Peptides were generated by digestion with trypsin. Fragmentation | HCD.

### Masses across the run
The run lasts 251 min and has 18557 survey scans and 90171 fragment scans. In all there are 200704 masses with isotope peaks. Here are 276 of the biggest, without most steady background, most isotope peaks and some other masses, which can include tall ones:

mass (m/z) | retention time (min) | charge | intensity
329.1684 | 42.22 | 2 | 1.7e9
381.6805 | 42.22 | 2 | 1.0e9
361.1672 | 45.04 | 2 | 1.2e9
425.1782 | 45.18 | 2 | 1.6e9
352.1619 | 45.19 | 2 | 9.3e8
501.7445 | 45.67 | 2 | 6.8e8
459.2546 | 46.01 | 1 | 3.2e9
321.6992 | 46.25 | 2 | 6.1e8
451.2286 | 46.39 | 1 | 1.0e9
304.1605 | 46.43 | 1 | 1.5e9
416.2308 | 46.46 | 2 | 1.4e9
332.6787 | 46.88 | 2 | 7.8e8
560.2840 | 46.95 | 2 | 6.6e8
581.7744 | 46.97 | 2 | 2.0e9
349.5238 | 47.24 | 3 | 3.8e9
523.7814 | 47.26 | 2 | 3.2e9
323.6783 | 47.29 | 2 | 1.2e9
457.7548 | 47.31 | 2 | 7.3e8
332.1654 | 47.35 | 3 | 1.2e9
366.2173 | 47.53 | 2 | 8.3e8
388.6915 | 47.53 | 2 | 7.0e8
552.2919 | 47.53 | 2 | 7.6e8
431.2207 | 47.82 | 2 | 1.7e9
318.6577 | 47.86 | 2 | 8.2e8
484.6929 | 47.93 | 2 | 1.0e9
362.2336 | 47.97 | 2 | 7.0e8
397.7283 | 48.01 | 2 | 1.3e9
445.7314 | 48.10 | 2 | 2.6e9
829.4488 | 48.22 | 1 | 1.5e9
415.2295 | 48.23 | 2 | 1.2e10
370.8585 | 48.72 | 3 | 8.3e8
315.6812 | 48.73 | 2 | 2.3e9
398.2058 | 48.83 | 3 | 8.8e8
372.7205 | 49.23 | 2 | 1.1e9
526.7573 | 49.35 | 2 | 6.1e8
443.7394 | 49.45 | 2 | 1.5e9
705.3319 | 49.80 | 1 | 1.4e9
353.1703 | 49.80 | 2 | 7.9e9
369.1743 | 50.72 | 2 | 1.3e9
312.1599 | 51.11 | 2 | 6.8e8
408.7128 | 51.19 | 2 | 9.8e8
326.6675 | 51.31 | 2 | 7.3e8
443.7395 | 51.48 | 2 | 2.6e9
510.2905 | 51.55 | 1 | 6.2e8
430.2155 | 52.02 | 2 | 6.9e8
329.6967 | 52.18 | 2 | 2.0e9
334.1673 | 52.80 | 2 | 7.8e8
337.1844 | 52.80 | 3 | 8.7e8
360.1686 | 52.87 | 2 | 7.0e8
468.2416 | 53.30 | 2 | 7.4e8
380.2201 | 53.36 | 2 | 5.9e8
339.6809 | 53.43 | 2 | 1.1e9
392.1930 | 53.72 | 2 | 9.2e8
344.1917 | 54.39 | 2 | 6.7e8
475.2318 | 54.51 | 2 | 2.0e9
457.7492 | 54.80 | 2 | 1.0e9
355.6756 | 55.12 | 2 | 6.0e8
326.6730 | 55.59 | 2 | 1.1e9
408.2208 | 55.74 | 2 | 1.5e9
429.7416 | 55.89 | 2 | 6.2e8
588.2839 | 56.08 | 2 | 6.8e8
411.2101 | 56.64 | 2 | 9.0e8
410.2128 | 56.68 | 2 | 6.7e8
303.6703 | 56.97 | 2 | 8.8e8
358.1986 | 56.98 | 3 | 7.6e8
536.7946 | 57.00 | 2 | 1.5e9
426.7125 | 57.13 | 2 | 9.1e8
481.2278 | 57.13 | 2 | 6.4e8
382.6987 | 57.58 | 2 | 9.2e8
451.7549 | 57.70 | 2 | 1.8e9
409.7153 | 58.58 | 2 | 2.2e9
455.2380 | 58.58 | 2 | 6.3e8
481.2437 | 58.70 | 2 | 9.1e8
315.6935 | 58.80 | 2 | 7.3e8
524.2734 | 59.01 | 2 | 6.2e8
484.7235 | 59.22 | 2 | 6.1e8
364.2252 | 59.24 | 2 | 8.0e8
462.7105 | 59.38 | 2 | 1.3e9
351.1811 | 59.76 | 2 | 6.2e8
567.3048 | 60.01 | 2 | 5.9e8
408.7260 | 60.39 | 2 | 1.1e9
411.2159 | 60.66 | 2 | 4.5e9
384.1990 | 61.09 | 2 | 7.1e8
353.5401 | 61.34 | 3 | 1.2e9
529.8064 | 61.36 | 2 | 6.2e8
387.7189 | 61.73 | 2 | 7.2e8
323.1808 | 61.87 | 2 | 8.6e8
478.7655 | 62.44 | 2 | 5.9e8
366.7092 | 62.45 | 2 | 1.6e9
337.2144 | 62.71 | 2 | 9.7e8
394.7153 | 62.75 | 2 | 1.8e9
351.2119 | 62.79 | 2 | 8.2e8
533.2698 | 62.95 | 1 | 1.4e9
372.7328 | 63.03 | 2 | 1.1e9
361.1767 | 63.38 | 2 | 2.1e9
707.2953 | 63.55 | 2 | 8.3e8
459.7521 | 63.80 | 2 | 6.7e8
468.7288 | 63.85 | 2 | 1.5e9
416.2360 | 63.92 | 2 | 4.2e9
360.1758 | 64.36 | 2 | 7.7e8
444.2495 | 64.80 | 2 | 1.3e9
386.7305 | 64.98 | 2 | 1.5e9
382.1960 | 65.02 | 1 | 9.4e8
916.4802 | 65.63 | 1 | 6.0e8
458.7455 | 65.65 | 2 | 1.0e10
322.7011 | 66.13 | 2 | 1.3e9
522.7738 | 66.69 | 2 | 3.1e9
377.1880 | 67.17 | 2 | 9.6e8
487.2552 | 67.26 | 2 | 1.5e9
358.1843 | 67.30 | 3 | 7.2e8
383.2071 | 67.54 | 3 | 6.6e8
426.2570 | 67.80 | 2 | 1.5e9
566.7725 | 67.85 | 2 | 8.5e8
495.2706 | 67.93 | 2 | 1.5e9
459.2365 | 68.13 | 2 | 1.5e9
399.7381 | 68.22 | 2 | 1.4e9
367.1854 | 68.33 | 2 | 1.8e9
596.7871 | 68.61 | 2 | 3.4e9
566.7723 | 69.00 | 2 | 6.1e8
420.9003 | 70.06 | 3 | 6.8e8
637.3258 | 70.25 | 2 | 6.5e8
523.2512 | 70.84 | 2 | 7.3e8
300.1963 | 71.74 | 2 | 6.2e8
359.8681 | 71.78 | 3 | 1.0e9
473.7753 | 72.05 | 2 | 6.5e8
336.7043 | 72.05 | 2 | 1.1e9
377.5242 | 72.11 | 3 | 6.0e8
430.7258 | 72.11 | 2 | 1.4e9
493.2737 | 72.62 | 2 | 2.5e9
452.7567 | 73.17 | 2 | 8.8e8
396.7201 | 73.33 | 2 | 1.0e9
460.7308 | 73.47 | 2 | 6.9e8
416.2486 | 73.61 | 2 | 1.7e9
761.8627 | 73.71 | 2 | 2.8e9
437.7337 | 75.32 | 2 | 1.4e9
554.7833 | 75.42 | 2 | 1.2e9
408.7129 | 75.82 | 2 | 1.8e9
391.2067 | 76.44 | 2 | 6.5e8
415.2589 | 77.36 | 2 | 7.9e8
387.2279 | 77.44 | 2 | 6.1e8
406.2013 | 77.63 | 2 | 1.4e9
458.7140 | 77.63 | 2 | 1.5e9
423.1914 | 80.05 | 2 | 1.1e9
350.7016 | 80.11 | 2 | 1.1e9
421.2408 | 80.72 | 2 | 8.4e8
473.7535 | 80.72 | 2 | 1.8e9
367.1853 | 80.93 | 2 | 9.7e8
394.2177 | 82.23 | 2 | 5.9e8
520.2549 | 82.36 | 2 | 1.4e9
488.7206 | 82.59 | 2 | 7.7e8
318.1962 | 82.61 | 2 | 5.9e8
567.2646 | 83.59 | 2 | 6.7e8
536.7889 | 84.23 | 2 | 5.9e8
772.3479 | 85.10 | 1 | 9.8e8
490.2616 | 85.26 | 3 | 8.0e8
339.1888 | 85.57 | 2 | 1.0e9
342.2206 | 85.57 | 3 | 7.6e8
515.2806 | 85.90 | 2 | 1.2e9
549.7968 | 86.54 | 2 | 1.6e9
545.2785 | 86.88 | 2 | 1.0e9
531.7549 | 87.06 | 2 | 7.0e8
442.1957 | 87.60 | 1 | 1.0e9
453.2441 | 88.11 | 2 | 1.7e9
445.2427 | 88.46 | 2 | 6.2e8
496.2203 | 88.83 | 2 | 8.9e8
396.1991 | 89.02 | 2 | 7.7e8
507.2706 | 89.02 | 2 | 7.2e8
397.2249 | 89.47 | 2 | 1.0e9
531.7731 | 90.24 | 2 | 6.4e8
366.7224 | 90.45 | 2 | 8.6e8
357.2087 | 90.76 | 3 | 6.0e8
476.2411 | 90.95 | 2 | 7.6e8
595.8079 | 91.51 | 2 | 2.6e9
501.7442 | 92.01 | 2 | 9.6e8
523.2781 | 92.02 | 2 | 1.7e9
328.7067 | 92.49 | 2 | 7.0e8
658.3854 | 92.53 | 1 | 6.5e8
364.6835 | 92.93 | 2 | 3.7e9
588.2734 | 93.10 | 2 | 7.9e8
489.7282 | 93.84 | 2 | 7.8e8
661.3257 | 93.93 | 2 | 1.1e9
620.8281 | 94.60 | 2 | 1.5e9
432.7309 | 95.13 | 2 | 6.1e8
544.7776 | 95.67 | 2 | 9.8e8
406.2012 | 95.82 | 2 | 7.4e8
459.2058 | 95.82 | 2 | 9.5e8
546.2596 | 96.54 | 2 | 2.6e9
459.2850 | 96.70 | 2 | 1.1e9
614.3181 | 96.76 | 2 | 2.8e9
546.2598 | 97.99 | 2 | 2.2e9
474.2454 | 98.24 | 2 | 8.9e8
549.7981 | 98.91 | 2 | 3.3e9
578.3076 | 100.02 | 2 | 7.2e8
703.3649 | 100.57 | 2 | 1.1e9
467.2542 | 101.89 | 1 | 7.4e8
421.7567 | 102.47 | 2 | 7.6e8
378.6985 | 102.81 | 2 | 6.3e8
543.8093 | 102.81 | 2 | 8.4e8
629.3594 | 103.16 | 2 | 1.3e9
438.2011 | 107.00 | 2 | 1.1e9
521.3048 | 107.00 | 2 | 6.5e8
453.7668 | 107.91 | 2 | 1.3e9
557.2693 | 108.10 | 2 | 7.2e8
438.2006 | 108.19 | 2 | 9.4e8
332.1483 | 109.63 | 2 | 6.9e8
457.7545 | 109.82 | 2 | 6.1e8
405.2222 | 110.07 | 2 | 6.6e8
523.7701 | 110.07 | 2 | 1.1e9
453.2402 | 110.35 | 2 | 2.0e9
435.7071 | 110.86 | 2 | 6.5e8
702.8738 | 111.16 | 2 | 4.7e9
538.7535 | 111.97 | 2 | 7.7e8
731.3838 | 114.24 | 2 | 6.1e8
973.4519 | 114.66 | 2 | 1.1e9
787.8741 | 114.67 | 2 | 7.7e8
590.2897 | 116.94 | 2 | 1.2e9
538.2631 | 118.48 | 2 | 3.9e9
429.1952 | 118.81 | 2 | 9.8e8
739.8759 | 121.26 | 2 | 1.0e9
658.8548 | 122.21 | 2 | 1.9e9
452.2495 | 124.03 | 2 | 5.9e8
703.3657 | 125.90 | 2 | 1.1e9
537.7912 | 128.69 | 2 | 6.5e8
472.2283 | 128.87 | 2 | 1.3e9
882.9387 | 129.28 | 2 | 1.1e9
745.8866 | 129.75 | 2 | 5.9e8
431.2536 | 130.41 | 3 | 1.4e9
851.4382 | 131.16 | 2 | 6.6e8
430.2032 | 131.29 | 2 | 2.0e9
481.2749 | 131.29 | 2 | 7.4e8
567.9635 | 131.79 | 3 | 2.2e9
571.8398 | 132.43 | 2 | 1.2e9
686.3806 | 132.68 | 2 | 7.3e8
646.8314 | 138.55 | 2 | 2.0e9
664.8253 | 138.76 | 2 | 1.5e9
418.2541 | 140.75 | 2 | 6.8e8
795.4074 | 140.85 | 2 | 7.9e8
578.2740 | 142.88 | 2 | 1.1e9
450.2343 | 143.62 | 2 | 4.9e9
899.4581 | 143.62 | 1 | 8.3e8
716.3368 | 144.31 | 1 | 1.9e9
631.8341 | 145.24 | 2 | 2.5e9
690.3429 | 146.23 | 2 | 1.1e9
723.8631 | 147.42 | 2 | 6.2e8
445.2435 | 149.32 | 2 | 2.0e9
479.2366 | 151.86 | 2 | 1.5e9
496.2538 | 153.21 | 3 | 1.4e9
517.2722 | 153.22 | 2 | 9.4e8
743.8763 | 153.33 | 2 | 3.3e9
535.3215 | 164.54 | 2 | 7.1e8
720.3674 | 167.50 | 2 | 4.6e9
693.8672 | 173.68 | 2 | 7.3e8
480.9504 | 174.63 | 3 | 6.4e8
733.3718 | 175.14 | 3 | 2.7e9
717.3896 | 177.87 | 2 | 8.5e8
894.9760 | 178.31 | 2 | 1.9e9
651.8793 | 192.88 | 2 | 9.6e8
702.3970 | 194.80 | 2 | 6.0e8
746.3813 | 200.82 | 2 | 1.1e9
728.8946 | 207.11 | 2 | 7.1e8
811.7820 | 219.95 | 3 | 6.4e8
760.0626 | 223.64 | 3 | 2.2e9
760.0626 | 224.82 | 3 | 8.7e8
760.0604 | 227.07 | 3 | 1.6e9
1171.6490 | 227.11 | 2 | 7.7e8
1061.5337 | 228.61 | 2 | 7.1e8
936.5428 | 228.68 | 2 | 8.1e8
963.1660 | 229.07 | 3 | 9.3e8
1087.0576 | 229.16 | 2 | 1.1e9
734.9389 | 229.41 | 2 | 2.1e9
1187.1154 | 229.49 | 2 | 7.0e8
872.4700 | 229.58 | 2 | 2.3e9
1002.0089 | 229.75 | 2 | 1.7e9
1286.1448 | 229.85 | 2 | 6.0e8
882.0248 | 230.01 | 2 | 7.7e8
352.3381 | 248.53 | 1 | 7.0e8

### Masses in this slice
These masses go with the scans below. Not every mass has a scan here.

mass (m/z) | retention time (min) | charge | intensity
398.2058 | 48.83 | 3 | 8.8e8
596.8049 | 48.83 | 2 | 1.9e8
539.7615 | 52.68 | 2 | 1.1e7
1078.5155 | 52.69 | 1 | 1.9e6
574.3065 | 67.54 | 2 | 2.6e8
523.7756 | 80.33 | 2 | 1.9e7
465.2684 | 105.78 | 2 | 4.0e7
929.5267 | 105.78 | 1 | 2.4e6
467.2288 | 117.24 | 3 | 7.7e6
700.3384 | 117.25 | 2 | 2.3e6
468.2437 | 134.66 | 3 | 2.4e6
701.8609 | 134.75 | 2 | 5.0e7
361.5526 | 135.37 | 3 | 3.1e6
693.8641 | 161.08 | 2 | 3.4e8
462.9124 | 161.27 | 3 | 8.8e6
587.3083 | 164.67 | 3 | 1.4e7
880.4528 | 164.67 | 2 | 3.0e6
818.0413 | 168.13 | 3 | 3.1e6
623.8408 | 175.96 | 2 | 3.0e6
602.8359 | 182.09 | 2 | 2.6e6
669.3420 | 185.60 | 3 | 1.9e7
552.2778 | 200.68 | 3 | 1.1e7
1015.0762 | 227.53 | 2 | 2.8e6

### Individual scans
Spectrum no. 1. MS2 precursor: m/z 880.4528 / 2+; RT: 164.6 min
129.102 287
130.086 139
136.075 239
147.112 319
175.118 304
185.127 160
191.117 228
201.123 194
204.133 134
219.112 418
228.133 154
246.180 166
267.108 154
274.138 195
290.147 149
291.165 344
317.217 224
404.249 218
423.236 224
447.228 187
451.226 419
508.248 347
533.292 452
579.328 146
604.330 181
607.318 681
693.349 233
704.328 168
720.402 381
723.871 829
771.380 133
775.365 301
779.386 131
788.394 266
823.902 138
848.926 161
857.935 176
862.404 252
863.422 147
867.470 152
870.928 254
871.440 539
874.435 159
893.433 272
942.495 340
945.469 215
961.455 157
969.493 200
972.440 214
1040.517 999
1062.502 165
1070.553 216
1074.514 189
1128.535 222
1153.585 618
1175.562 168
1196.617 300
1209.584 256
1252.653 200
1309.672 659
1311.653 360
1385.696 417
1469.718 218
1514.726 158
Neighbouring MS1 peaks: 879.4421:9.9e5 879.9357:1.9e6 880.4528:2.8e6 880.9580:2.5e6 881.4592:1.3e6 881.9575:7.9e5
Annotated peaks:
y1+: 147.112
y2+: 246.180
y3+: 317.217
y5+: 533.292
y8+: 893.433
y8++: 447.228
y9+: 1040.517
y10+: 1153.585
y11+: 1252.653
y12+: 1309.672
y13++: 723.871
y14++: 788.394
y15++: 823.902
b2+: 185.127
b4+: 451.226
b5+: 508.248
b6+: 607.318
b7+: 720.402
b8+: 867.470
b14+: 1514.726
y1-H2O+: 129.102
y1-NH3+: 130.086
y14-H2O++: 779.386
a4+: 423.236
prec-H2O++: 871.440
SI internal: 201.123
EH internal: 267.108
Likeliest peptide: LAEHGVIFC[Carbamidomethyl]SISEAVK (high, 99%)

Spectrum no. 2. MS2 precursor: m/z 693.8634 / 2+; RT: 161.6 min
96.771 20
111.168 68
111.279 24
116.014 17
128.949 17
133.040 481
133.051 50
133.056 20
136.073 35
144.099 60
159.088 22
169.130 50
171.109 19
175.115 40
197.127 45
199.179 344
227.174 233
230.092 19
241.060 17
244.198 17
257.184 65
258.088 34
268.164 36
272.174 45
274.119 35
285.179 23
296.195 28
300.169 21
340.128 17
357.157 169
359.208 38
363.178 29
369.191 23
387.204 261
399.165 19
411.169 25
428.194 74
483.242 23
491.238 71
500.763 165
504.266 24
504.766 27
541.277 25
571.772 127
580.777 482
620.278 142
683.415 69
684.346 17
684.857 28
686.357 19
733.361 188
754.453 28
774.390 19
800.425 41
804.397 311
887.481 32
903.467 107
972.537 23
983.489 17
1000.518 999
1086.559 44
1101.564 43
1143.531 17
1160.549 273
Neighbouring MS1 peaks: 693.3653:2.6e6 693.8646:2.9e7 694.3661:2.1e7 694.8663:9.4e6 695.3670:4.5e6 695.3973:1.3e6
Annotated peaks:
y1+: 175.115
y3+: 363.178
y4+: 491.238
y5+: 620.278
y6+: 733.361
y7+: 804.397
y8+: 903.467
y9+: 1000.518
y9++: 500.763
y10+: 1160.549
y10++: 580.777
b2+: 227.174
b3+: 387.204
y9-NH3+: 983.489
y10-NH3+: 1143.531
y10-H2O++: 571.772
b3-H2O+: 369.191
a2+: 199.179
a3+: 359.208
prec-H2O++: 684.857
PV internal: 197.127
C[Carbamidomethyl]P internal: 258.088
PVA internal: 268.164
IC[Carbamidomethyl] internal: 274.119
C[Carbamidomethyl]PV internal: 357.157
C[Carbamidomethyl]PVA internal: 428.194
Likeliest peptide: LIC[Carbamidomethyl]PVAIEQGMR (high, 99%)

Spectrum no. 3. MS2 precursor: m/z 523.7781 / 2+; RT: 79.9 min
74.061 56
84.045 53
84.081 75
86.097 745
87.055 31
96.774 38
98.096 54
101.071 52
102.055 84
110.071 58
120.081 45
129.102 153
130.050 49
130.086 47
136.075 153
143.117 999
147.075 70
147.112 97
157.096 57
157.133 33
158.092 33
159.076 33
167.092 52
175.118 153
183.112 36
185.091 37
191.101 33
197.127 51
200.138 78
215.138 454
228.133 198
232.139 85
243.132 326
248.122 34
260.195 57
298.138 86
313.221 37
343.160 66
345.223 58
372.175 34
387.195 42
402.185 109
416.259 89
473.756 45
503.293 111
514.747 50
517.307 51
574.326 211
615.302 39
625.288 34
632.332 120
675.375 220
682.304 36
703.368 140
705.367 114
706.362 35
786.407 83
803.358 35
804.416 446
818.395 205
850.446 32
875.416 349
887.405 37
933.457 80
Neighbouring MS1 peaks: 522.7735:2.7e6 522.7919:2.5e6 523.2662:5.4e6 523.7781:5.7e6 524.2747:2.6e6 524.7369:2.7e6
Annotated peaks:
y1+: 175.118
y2+: 232.139
y3+: 345.223
y4+: 416.259
y5+: 517.307
y6+: 574.326
y7+: 675.375
y8+: 804.416
y9+: 933.457
b2+: 243.132
b3+: 372.175
y1-NH3+: 158.092
y8-H2O+: 786.407
a2+: 215.138
TG internal: 159.076
T immonium: 74.061
E-H2O immonium: 84.045
L/I immonium: 86.097
E immonium: 102.055
Likeliest peptide: LEETGTALGR (high, 99%)

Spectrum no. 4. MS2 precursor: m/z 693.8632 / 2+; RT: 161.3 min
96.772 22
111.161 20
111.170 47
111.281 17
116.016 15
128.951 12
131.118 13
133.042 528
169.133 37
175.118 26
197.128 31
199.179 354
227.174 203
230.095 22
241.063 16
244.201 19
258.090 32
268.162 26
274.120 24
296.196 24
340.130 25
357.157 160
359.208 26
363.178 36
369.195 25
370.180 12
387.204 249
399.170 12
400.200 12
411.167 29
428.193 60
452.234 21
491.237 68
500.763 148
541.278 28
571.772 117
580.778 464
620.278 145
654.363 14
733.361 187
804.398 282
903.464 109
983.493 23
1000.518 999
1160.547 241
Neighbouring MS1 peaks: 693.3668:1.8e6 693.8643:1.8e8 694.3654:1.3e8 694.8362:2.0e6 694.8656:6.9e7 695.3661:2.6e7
Same precursor as scan 2 and at about the same time. The peaks in common include scan 2's y5+, y6+, y7+, y8+, y9+, y9++, y10+ and y10++.
Annotated peaks:
y1+: 175.118
y3+: 363.178
y4+: 491.237
y5+: 620.278
y6+: 733.361
y7+: 804.398
y8+: 903.464
y8++: 452.234
y9+: 1000.518
y9++: 500.763
y10+: 1160.547
y10++: 580.778
b2+: 227.174
b3+: 387.204
b6+: 654.363
y9-NH3+: 983.493
y10-H2O++: 571.772
b3-H2O+: 369.195
a2+: 199.179
a3+: 359.208
PV-CO internal: 169.133
PV internal: 197.128
C[Carbamidomethyl]P-CO internal: 230.095
C[Carbamidomethyl]P internal: 258.090
PVA internal: 268.162
IC[Carbamidomethyl] internal: 274.120
C[Carbamidomethyl]PV internal: 357.157
C[Carbamidomethyl]PVA internal: 428.193
C(cam) immonium: 133.042
Likeliest peptide: LIC[Carbamidomethyl]PVAIEQGMR (high, 99%)

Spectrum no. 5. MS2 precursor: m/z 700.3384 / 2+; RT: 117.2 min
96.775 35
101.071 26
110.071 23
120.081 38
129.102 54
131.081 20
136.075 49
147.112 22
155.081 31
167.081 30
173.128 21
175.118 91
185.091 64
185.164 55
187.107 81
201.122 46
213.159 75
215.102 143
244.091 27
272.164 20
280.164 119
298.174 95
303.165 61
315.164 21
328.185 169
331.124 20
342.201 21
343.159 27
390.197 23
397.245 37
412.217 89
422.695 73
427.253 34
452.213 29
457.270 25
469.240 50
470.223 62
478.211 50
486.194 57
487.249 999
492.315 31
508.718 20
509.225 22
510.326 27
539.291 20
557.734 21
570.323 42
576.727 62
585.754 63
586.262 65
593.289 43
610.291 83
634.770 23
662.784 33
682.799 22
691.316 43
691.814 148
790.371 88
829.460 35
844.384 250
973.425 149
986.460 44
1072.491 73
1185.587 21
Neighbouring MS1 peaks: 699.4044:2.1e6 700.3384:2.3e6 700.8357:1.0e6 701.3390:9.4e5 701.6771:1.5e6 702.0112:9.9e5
Annotated peaks:
y1+: 175.118
y6+: 844.384
y6++: 422.695
y7+: 973.425
y8+: 1072.491
y9+: 1185.587
y9++: 593.289
b2+: 215.102
b3+: 328.185
b4+: 427.253
y7-H2O++: 478.211
a2+: 187.107
LVE internal: 342.201
Q immonium: 101.071
H immonium: 110.071
F immonium: 120.081
Likeliest peptide: DVLVEPQC[Carbamidomethyl]HFR (fairly high, 95%)

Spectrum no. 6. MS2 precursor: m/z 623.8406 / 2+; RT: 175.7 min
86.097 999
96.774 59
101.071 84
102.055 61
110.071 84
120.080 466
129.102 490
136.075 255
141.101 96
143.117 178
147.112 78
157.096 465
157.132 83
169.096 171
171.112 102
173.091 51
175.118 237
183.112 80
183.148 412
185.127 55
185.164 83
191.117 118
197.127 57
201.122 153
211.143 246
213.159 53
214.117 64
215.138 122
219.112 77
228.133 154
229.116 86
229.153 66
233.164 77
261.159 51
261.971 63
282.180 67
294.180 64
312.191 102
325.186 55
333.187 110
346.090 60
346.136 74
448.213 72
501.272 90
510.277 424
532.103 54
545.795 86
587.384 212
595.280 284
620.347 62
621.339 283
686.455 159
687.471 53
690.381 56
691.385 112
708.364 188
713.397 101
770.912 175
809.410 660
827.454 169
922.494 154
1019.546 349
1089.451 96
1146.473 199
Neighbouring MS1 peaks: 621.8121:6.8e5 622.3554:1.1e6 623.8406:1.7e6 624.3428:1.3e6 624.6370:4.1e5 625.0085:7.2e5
Annotated peaks:
y1+: 175.118
y3+: 333.187
y4+: 448.213
y5+: 595.280
y6+: 708.364
y7+: 809.410
y8+: 922.494
y9+: 1019.546
y9++: 510.277
y10++: 545.795
b2+: 157.096
b3+: 228.133
b4+: 325.186
y9-H2O++: 501.272
a2+: 129.102
AP-CO internal: 141.101
VA-CO internal: 143.117
AP internal: 169.096
VA internal: 171.112
PI-CO internal: 183.148
IT-H2O internal: 197.127
PI internal: 211.143
IT internal: 215.138
LF-CO internal: 233.164
LF internal: 261.159
API internal: 282.180
PIT-H2O internal: 294.180
PIT internal: 312.191
L/I immonium: 86.097
F immonium: 120.080
Likeliest peptide: GVAPITLFDASR (high, 99%)

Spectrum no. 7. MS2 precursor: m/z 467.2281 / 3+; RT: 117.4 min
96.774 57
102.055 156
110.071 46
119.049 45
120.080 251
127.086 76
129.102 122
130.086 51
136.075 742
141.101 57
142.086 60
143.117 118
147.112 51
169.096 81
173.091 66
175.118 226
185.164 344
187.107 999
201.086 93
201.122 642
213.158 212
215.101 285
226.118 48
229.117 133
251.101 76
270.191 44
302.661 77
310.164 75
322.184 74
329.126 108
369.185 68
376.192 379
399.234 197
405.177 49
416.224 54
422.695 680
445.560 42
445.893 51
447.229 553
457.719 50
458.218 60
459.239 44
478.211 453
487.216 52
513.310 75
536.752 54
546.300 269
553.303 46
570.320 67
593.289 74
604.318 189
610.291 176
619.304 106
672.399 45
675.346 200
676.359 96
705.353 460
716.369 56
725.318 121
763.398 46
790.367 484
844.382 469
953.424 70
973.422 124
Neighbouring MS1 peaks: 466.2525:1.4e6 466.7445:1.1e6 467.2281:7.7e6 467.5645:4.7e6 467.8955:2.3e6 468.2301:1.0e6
Same neutral mass as scan 5, at another charge and at about the same time. The peaks in common include that scan's b2+, y1+, y6+, y6++, y7+ and y9++.
Annotated peaks:
y1+: 175.118
y2+: 322.184
y3+: 459.239
y6+: 844.382
y6++: 422.695
y7+: 973.422
y7++: 487.216
y8++: 536.752
y9++: 593.289
b2+: 215.101
y7-H2O++: 478.211
b7-H2O+: 763.398
a2+: 187.107
E immonium: 102.055
H immonium: 110.071
F immonium: 120.080
Likeliest peptide: DVLVEPQC[Carbamidomethyl]HFR (high, 99%)

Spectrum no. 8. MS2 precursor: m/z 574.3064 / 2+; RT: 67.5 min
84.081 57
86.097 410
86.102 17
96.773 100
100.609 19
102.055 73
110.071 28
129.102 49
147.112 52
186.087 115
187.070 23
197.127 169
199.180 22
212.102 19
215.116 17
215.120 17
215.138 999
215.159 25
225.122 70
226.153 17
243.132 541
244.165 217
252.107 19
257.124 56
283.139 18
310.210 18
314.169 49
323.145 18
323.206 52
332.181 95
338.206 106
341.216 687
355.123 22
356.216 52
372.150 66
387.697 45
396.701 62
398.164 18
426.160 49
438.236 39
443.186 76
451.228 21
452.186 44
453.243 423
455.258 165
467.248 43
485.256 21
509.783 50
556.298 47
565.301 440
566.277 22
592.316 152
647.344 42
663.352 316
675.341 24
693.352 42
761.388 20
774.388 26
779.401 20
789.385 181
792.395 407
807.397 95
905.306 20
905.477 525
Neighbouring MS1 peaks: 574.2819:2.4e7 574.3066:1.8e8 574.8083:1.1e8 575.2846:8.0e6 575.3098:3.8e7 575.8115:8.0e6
Annotated peaks: no ion series assigned
Likeliest peptide: unassigned

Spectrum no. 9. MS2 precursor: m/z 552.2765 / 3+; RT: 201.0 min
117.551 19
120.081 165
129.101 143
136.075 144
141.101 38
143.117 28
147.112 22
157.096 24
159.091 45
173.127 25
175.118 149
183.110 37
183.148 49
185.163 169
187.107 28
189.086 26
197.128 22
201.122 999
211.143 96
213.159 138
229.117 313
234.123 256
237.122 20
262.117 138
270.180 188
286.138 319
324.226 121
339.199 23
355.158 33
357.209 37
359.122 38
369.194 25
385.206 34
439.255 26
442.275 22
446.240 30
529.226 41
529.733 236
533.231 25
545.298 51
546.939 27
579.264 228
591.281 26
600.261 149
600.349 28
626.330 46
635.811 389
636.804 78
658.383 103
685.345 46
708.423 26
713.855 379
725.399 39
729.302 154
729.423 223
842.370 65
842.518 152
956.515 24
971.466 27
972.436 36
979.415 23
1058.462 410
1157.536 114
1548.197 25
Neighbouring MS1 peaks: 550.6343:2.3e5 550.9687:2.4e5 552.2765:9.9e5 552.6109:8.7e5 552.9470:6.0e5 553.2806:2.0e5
Annotated peaks:
y1+: 175.118
y8+: 1058.462
y8++: 529.733
y9+: 1157.536
y9++: 579.264
y10++: 635.811
y11++: 685.345
y12++: 713.855
b2+: 229.117
b3+: 286.138
b4+: 385.206
a2+: 201.122
a4+: 357.209
GV-CO internal: 129.101
GV internal: 157.096
VI-CO internal: 185.163
VI internal: 213.159
LGV internal: 270.180
Likeliest peptide: DLGVIVNE[Methyl]LESC[Carbamidomethyl]HR (very low, 20%); or DLGVIVNELE[Methyl]SC[Carbamidomethyl]HR (very low, 20%); or something unlisted (low, 60%)
The site of the modification is ambiguous.

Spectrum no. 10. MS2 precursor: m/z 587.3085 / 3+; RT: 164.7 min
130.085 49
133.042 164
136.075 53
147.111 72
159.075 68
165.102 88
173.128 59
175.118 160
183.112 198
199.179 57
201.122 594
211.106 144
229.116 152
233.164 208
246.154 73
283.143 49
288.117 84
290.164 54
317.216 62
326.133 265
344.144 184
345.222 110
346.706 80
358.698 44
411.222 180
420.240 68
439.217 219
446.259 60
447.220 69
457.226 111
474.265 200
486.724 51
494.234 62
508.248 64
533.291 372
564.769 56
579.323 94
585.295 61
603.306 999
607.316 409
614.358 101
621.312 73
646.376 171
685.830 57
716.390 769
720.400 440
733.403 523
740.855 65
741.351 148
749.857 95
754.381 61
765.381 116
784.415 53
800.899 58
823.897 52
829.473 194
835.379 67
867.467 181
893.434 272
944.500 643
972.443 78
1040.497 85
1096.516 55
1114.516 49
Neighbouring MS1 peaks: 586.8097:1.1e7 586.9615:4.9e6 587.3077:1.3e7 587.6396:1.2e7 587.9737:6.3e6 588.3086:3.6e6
Same neutral mass as scan 1, at another charge and at about the same time. Recurring here: scan 1's b7+, b8+, y1+, y3+, y5+, y8+, y8++ and y9+.
Annotated peaks:
y1+: 147.111
y3+: 317.216
y4+: 446.259
y5+: 533.291
y6+: 646.376
y7+: 733.403
y8+: 893.434
y8++: 447.220
y9+: 1040.497
b5+: 508.248
b6+: 607.316
b7+: 720.400
b8+: 867.467
y1-NH3+: 130.085
b10-H2O+: 1096.516
a6+: 579.323
SEA internal: 288.117
C(cam) immonium: 133.042
Likeliest peptide: LAEHGVIFC[Carbamidomethyl]SISEAVK (fairly high, 90%)
Further peaks fit a co-eluting peptide: EVDLIEEVAR, charge 2, m/z 586.81; its peaks: y1+ 175.118, b2+ 229.116, y2+ 246.154, b3+ 344.144, y3+ 345.222, b4+ 457.226, y4+ 474.265, y5+ 603.306, y6+ 716.390, y7+ 829.473, y8+ 944.500

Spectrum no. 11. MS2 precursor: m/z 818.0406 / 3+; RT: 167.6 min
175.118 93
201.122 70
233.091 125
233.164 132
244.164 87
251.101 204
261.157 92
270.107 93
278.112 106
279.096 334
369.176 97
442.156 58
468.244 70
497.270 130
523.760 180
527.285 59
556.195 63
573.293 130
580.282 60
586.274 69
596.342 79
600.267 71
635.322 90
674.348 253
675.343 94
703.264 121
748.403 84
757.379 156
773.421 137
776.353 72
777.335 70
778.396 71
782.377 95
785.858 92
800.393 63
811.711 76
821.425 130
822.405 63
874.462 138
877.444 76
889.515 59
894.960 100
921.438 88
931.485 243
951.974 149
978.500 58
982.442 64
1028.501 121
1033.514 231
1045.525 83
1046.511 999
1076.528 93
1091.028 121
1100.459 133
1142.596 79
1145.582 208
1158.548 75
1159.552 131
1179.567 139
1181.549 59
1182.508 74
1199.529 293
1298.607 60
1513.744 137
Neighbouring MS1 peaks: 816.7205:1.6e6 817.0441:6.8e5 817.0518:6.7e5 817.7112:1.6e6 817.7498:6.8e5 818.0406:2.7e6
Annotated peaks:
y1+: 175.118
y8+: 931.485
y9+: 1046.511
y9++: 523.760
y17++: 982.442
b2+: 261.157
b9+: 1045.525
y10-NH3+: 1158.548
b9-NH3+: 1028.501
a2+: 233.164
prec-H2O+++: 811.711
y10-NH3+ isotope: 1159.552
Likeliest peptide: LFNIEALEDAC[Carbamidomethyl]EDHGQAVTYR selected as M+1 (very low, 25%); or LFN[Deamidated]IEALEDAC[Carbamidomethyl]EDHGQAVTYR (very low, 15%); or something unlisted (low, 60%)
The 1 Da shift has two readings: isotope or deamidation.

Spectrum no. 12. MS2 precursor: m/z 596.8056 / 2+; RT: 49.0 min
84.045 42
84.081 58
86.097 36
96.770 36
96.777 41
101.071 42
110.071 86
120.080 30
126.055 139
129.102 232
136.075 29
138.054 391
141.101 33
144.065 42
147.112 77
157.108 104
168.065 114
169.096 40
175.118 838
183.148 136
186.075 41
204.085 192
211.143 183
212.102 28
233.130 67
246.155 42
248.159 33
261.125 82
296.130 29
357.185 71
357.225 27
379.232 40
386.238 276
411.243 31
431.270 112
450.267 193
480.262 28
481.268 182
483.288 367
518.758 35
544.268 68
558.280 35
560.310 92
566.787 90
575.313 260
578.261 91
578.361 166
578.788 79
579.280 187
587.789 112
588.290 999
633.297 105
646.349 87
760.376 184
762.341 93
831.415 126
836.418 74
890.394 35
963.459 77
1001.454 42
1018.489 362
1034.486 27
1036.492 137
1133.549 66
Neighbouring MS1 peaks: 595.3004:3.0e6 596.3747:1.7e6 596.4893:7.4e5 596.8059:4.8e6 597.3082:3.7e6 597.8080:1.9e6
Annotated peaks:
y1+: 175.118
y3+: 431.270
y4+: 560.310
y6+: 836.418
y8+: 1036.492
y8++: 518.758
b3+: 357.185
b5+: 633.297
b6+: 762.341
b7+: 890.394
b8+: 1018.489
y1-H2O+: 157.108
b8-NH3+: 1001.454
prec-H2O++: 587.789
prec-NH3++: 588.290
E-H2O immonium: 84.045
K-NH3 immonium: 84.081
Q immonium: 101.071
F immonium: 120.080
Likeliest peptide: RAEFEEQKR (high, 99%)

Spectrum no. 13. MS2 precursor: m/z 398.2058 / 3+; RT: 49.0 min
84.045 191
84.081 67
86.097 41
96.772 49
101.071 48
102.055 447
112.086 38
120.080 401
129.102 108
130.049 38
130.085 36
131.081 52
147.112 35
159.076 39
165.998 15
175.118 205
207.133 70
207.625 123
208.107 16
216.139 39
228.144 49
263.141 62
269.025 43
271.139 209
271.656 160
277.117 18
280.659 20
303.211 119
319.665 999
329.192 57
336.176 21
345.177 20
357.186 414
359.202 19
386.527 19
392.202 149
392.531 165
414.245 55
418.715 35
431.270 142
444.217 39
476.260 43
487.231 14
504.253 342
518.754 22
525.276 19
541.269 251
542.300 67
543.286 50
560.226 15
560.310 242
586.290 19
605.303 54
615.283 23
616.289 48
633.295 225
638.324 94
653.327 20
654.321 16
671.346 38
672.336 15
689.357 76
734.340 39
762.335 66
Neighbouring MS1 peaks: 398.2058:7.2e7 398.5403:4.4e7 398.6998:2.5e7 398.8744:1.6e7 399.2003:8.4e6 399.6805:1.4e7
Same neutral mass as scan 12, in a different charge state and at about the same time. The peaks in common include scan 12's b3+, b5+, b6+, y1+, y3+, y4+ and y8++.
Annotated peaks:
y1+: 175.118
y2+: 303.211
y3+: 431.270
y3++: 216.139
y4+: 560.310
y4++: 280.659
y5+: 689.357
y5++: 345.177
y6++: 418.715
y8++: 518.754
b2+: 228.144
b3+: 357.186
b4+: 504.253
b5+: 633.295
b6+: 762.335
y3-NH3+: 414.245
y3-NH3++: 207.625
y4-H2O+: 542.300
y4-NH3+: 543.286
y4-H2O++: 271.656
y5-H2O+: 671.346
y5-H2O++: 336.176
b4-NH3+: 487.231
b5-H2O+: 615.283
a3+: 329.192
a4+: 476.260
a5+: 605.303
a6+: 734.340
prec-H2O+++: 392.202
prec-NH3+++: 392.531
EF internal: 277.117
E-H2O immonium: 84.045
K-NH3 immonium: 84.081
Q immonium: 101.071
E immonium: 102.055
R-NH3 immonium: 112.086
F immonium: 120.080
Likeliest peptide: RAEFEEQKR (high, 99%)

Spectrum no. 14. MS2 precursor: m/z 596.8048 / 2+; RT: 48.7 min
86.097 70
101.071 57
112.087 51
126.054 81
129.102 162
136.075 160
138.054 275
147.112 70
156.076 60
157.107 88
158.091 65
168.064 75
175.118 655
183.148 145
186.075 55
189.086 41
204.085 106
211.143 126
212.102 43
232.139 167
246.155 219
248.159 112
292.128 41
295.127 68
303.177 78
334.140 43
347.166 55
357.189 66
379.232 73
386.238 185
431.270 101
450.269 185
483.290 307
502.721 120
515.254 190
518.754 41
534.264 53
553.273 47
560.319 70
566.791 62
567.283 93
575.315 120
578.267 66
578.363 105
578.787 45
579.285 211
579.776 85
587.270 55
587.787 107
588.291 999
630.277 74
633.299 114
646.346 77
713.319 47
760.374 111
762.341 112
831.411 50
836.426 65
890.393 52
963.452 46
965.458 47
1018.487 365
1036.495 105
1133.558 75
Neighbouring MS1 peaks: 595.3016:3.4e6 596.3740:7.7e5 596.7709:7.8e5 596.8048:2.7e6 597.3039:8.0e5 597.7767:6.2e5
Same neutral mass as scan 13, in a different charge state and at about the same time. Recurring here: scan 13's b3+, b5+, b6+, y1+, y3+, y4+ and y8++.
Annotated peaks:
y1+: 175.118
y3+: 431.270
y4+: 560.319
y6+: 836.426
y7+: 965.458
y8+: 1036.495
y8++: 518.754
b3+: 357.189
b5+: 633.299
b6+: 762.341
b7+: 890.393
b8+: 1018.487
y1-H2O+: 157.107
y1-NH3+: 158.091
prec-H2O++: 587.787
prec-NH3++: 588.291
Q immonium: 101.071
R-NH3 immonium: 112.087
Likeliest peptide: RAEFEEQKR (high, 99%)

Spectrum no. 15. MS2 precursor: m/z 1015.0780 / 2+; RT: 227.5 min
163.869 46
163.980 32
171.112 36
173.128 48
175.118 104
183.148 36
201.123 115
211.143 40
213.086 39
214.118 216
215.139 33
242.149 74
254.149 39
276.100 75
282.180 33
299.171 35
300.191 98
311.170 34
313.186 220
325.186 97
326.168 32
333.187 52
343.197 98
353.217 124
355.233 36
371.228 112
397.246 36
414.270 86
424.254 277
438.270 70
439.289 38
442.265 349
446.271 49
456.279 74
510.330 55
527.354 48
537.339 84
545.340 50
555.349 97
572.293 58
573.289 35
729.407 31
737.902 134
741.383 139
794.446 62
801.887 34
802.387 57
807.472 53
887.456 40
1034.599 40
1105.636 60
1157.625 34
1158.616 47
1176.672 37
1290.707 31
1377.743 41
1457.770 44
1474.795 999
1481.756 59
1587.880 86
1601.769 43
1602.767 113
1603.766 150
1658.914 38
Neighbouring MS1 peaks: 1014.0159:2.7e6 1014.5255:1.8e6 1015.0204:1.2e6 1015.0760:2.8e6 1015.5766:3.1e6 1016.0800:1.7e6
Annotated peaks:
y1+: 175.118
y3+: 333.187
y4+: 446.271
y5+: 545.340
y7+: 807.472
y9+: 1034.599
y10+: 1105.636
y11+: 1176.672
y12+: 1290.707
y13+: 1377.743
y14+: 1474.795
y14++: 737.902
y15+: 1587.880
y15++: 794.446
y16+: 1658.914
b2+: 201.123
b3+: 300.191
b4+: 371.228
b5+: 442.265
b6+: 555.349
y14-NH3+: 1457.770
b3-H2O+: 282.180
b4-H2O+: 353.217
b5-H2O+: 424.254
b6-H2O+: 537.339
a2+: 173.128
a5+: 414.270
a6+: 527.354
VA internal: 171.112
LP-CO internal: 183.148
LP internal: 211.143
VAA internal: 242.149
ANL internal: 299.171
LVAA internal: 355.233
Likeliest peptide: SLVAALPSNAANLYVVLSAR (fairly high, 90%)

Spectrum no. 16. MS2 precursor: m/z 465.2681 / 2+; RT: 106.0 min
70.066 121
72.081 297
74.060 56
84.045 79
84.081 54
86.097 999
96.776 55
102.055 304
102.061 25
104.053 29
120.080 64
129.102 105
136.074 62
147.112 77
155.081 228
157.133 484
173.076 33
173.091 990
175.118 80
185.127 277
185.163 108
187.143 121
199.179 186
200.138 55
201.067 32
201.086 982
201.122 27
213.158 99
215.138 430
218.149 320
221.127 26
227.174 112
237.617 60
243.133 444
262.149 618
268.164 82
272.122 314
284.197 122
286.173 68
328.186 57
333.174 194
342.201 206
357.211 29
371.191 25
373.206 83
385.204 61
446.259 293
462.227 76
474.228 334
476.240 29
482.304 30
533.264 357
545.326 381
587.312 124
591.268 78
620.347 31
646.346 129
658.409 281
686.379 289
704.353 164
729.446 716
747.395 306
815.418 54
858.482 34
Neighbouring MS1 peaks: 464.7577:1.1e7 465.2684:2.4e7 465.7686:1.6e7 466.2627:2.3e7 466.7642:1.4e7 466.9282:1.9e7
Annotated peaks:
y1+: 147.112
y2+: 218.149
y3+: 333.174
y4+: 446.259
y5+: 545.326
y6+: 658.409
y7+: 729.446
y8+: 858.482
b2+: 201.086
b3+: 272.122
b4+: 385.204
y1-H2O+: 129.102
y2-H2O+: 200.138
y2-NH3+: 201.122
a2+: 173.091
a4+: 357.211
AL-CO internal: 157.133
AL internal: 185.127
LV-CO internal: 185.163
LV internal: 213.158
ALV internal: 284.197
VLD internal: 328.186
V immonium: 72.081
E-H2O immonium: 84.045
K-NH3 immonium: 84.081
L/I immonium: 86.097
E immonium: 102.055
Likeliest peptide: AEALVLDAK (high, 99%)

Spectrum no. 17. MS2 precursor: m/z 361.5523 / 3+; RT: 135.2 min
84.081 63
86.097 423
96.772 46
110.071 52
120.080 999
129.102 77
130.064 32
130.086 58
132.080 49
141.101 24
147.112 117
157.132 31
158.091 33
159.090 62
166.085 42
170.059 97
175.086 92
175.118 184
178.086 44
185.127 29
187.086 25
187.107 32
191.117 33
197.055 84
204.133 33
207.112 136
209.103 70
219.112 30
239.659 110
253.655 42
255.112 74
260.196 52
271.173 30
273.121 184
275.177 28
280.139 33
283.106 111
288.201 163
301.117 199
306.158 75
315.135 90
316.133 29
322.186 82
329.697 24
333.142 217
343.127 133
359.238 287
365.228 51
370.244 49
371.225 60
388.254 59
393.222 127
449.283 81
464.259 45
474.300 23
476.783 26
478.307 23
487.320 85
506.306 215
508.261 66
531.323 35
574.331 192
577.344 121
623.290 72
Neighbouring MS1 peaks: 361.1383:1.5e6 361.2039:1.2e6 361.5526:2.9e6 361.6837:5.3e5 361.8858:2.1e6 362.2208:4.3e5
Annotated peaks:
y1+: 175.118
y2+: 288.201
y3+: 359.238
b2+: 185.127
b3+: 322.186
b4+: 393.222
b5+: 506.306
b5++: 253.655
b6+: 577.344
y1-NH3+: 158.091
y2-NH3+: 271.173
a2+: 157.132
a4+: 365.228
a5+: 478.307
AF-CO internal: 191.117
AH internal: 209.103
AF internal: 219.112
AHA internal: 280.139
L/I immonium: 86.097
H immonium: 110.071
F immonium: 120.080
Likeliest peptide: LAHAIAFALR (high, 99%)

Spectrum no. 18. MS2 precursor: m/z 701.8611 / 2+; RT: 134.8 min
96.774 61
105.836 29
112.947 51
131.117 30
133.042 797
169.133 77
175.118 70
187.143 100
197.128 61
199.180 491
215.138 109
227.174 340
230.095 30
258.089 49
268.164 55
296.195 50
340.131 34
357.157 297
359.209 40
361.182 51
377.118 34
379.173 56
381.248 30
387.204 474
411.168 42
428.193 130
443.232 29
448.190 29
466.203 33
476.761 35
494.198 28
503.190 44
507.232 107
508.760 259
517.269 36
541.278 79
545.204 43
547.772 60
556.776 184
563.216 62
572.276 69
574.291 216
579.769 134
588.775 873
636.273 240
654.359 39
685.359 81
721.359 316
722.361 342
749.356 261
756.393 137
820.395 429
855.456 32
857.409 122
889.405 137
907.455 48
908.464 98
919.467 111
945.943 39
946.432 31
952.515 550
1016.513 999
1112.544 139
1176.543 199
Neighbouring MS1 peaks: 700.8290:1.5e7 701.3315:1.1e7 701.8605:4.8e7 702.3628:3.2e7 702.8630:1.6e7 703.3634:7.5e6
Against scan 2, the neutral mass is about 16.00 Da heavier. The peaks in common include scan 2's b2+, b3+ and y1+. Moved by the same mass: scan 2's y3+ to 379.173, y4+ to 507.232, y5+ to 636.273, y6+ to 749.356, y7+ to 820.395.
Annotated peaks:
y1+: 175.118
y3+: 379.173
y4+: 507.232
y5+: 636.273
y6+: 749.356
y7+: 820.395
y8+: 919.467
y9+: 1016.513
y9++: 508.760
y10+: 1176.543
y10++: 588.775
b2+: 227.174
b3+: 387.204
b6+: 654.359
y4-CH4SO+: 443.232
y5-CH4SO+: 572.276
y6-CH4SO+: 685.359
y7-CH4SO+: 756.393
y9-CH4SO+: 952.515
y9-CH4SO++: 476.761
y10-CH4SO+: 1112.544
y10-CH4SO++: 556.776
y10-H2O++: 579.769
a2+: 199.180
a3+: 359.209
PV-CO internal: 169.133
PV internal: 197.128
C[Carbamidomethyl]P-CO internal: 230.095
C[Carbamidomethyl]P internal: 258.089
PVA internal: 268.164
C[Carbamidomethyl]PV internal: 357.157
PVAI internal: 381.248
C[Carbamidomethyl]PVA internal: 428.193
C(cam) immonium: 133.042
Likeliest peptide: LIC[Carbamidomethyl]PVAIEQGM[Oxidation]R (high, 99%)

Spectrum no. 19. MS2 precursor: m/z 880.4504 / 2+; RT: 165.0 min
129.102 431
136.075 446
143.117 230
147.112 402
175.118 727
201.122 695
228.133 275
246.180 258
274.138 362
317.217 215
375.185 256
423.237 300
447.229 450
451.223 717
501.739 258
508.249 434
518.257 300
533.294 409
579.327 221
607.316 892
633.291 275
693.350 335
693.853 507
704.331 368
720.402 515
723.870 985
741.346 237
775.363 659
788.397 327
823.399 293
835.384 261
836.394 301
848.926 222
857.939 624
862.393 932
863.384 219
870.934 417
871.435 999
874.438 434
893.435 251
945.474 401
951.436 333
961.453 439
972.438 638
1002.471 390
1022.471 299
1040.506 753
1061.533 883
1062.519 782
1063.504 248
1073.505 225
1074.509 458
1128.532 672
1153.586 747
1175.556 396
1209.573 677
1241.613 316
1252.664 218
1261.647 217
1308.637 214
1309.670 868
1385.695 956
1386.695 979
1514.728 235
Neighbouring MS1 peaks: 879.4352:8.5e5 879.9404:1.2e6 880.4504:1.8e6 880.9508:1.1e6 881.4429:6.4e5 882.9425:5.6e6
The same precursor as scan 1 and at about the same time. Recurring here: that scan's y8+, y8++, y9+, y10+, y11+, y12+, y13++ and y14++.
Annotated peaks:
y1+: 147.112
y2+: 246.180
y3+: 317.217
y5+: 533.294
y8+: 893.435
y8++: 447.229
y9+: 1040.506
y10+: 1153.586
y11+: 1252.664
y12+: 1309.670
y13++: 723.870
y14++: 788.397
b4+: 451.223
b5+: 508.249
b6+: 607.316
b7+: 720.402
b14+: 1514.728
y1-H2O+: 129.102
prec-H2O++: 871.435
Likeliest peptide: LAEHGVIFC[Carbamidomethyl]SISEAVK (high, 99%)

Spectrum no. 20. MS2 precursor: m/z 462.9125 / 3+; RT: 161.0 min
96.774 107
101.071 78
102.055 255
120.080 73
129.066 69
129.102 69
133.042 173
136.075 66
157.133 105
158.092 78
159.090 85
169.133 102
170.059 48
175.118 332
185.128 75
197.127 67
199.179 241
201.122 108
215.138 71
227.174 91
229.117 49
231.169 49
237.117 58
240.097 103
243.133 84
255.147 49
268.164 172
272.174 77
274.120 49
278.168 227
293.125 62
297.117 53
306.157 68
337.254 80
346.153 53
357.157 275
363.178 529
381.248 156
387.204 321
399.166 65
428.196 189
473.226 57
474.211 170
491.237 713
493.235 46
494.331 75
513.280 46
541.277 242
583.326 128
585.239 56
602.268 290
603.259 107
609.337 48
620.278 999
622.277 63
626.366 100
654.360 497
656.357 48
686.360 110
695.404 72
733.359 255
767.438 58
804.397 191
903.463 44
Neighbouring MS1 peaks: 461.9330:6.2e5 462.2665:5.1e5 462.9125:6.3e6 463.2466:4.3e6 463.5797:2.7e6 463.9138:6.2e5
The same neutral mass as scan 2, in a different charge state. Shared peaks include that scan's b3+, y1+, y3+, y4+, y5+, y6+, y7+ and y8+.
Annotated peaks:
y1+: 175.118
y2+: 306.157
y3+: 363.178
y4+: 491.237
y5+: 620.278
y6+: 733.359
y7+: 804.397
y8+: 903.463
b2+: 227.174
b3+: 387.204
b5+: 583.326
b6+: 654.360
b7+: 767.438
y1-NH3+: 158.092
y3-NH3+: 346.153
y4-H2O+: 473.226
y4-NH3+: 474.211
y5-H2O+: 602.268
a2+: 199.179
a6+: 626.366
AI-CO internal: 157.133
PV-CO internal: 169.133
AI internal: 185.128
PV internal: 197.127
IE-CO internal: 215.138
IE internal: 243.133
PVA internal: 268.164
IC[Carbamidomethyl] internal: 274.120
C[Carbamidomethyl]PV internal: 357.157
PVAI internal: 381.248
C[Carbamidomethyl]PVA internal: 428.196
Q immonium: 101.071
E immonium: 102.055
C(cam) immonium: 133.042
Likeliest peptide: LIC[Carbamidomethyl]PVAIEQGMR (high, 99%)

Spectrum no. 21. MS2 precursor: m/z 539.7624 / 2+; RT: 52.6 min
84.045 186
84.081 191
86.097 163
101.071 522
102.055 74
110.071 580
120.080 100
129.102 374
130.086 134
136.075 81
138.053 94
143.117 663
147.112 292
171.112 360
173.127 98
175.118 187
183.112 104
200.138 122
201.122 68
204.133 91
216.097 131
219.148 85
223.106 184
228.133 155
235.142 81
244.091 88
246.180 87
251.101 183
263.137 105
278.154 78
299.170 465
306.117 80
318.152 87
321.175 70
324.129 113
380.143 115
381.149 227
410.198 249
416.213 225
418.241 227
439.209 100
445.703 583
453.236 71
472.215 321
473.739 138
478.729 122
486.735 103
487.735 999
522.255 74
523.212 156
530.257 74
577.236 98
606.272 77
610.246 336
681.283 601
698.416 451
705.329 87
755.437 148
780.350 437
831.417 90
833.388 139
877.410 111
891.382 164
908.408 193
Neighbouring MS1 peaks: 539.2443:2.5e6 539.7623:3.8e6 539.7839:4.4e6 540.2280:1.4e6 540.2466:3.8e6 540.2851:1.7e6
Annotated peaks:
y1+: 147.112
y4+: 523.212
y5+: 610.246
y6+: 681.283
y7+: 780.350
y8+: 908.408
b2+: 171.112
b3+: 299.170
y1-H2O+: 129.102
y1-NH3+: 130.086
y8-NH3+: 891.382
y8-H2O++: 445.703
a2+: 143.117
E-H2O immonium: 84.045
K-NH3 immonium: 84.081
Q immonium: 101.071
E immonium: 102.055
Likeliest peptide: AVQVASSC[Carbamidomethyl]EK (high, 99%)

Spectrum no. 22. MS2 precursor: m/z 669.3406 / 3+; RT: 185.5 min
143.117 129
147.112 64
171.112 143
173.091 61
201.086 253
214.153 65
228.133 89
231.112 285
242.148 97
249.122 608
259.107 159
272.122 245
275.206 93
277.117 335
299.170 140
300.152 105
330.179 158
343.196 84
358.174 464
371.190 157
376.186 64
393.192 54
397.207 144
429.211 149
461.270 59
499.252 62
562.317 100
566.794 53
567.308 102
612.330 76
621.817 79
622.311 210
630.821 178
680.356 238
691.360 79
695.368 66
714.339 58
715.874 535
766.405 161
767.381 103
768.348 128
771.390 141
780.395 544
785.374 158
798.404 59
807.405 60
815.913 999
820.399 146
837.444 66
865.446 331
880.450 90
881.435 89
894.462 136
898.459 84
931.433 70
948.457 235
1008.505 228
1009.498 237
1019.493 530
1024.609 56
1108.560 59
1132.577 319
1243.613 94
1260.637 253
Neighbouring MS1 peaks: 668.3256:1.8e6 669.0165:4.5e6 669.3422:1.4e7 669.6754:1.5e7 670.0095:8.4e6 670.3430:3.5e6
Annotated peaks:
y1+: 147.112
y2+: 275.206
y4+: 461.270
y5+: 562.317
y6+: 691.360
y7+: 820.399
y8+: 948.457
y9+: 1019.493
y10+: 1132.577
y10++: 566.794
y11+: 1260.637
y11++: 630.821
y12++: 680.356
y13++: 715.874
y14++: 780.395
y15++: 815.913
y16++: 865.446
b2+: 277.117
b3+: 376.186
y8-NH3+: 931.433
y11-NH3+: 1243.613
y11-H2O++: 621.817
y11-NH3++: 622.311
y14-H2O++: 771.390
y15-NH3++: 807.405
b2-H2O+: 259.107
b3-H2O+: 358.174
b4-H2O+: 429.211
a2+: 249.122
VA-CO internal: 143.117
VA internal: 171.112
AE-CO internal: 173.091
AE internal: 201.086
QL-CO internal: 214.153
VQ internal: 228.133
QL internal: 242.148
AEA internal: 272.122
AVQ internal: 299.170
VAE internal: 300.152
VAEA internal: 371.190
Likeliest peptide: EFVAEAVQLAQEETGEKK (high, 99%)

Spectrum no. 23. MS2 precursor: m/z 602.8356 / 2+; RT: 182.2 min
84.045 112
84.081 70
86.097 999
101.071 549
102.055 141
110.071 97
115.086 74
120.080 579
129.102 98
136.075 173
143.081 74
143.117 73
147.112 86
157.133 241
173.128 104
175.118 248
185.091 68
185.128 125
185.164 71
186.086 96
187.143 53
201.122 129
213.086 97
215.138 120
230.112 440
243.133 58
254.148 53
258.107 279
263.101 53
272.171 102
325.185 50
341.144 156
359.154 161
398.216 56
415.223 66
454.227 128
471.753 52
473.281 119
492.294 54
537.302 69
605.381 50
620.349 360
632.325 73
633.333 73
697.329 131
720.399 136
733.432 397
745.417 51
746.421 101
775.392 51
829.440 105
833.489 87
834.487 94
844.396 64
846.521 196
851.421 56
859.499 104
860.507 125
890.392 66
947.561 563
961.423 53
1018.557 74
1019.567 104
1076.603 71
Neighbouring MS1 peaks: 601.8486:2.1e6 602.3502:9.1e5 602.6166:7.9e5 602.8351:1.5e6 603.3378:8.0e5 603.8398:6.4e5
Annotated peaks:
y1+: 175.118
y4+: 473.281
y5+: 620.349
y6+: 733.432
y7+: 846.521
y8+: 947.561
y9+: 1076.603
b2+: 258.107
b3+: 359.154
b3-H2O+: 341.144
b4-H2O+: 454.227
a1+: 101.071
a2+: 230.112
AL-CO internal: 157.133
AL internal: 185.128
NA internal: 186.086
TL-CO internal: 187.143
TL internal: 215.138
E-H2O immonium: 84.045
L/I immonium: 86.097
E immonium: 102.055
F immonium: 120.080
Likeliest peptide: [Carbamidomethyl]-AETLLFNALR (medium, 80%); or something unlisted (very low, 20%)

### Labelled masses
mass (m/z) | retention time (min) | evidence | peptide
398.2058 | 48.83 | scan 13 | RAEFEEQKR
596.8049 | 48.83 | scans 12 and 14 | RAEFEEQKR
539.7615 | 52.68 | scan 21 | AVQVASSC[Carbamidomethyl]EK
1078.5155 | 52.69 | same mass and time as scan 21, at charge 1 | AVQVASSC[Carbamidomethyl]EK
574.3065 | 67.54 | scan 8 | unlabelled
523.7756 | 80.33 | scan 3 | LEETGTALGR
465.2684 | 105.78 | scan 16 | AEALVLDAK
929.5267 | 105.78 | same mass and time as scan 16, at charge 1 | AEALVLDAK
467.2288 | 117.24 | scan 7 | DVLVEPQC[Carbamidomethyl]HFR
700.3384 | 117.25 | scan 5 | DVLVEPQC[Carbamidomethyl]HFR
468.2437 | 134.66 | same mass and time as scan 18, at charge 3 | LIC[Carbamidomethyl]PVAIEQGM[Oxidation]R
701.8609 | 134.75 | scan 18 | LIC[Carbamidomethyl]PVAIEQGM[Oxidation]R
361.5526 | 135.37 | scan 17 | LAHAIAFALR
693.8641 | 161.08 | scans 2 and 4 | LIC[Carbamidomethyl]PVAIEQGMR
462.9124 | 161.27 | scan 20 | LIC[Carbamidomethyl]PVAIEQGMR
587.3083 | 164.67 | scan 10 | LAEHGVIFC[Carbamidomethyl]SISEAVK
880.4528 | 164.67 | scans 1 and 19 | LAEHGVIFC[Carbamidomethyl]SISEAVK
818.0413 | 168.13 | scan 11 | LFNIEALEDAC[Carbamidomethyl]EDHGQAVTYR selected as M+1 (only a guess)
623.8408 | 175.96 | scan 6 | GVAPITLFDASR
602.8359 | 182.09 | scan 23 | [Carbamidomethyl]-AETLLFNALR (uncertain)
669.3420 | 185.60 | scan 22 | EFVAEAVQLAQEETGEKK
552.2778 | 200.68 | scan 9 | DLGVIVNE[Methyl]LESC[Carbamidomethyl]HR (only a guess)
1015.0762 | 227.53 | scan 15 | SLVAALPSNAANLYVVLSAR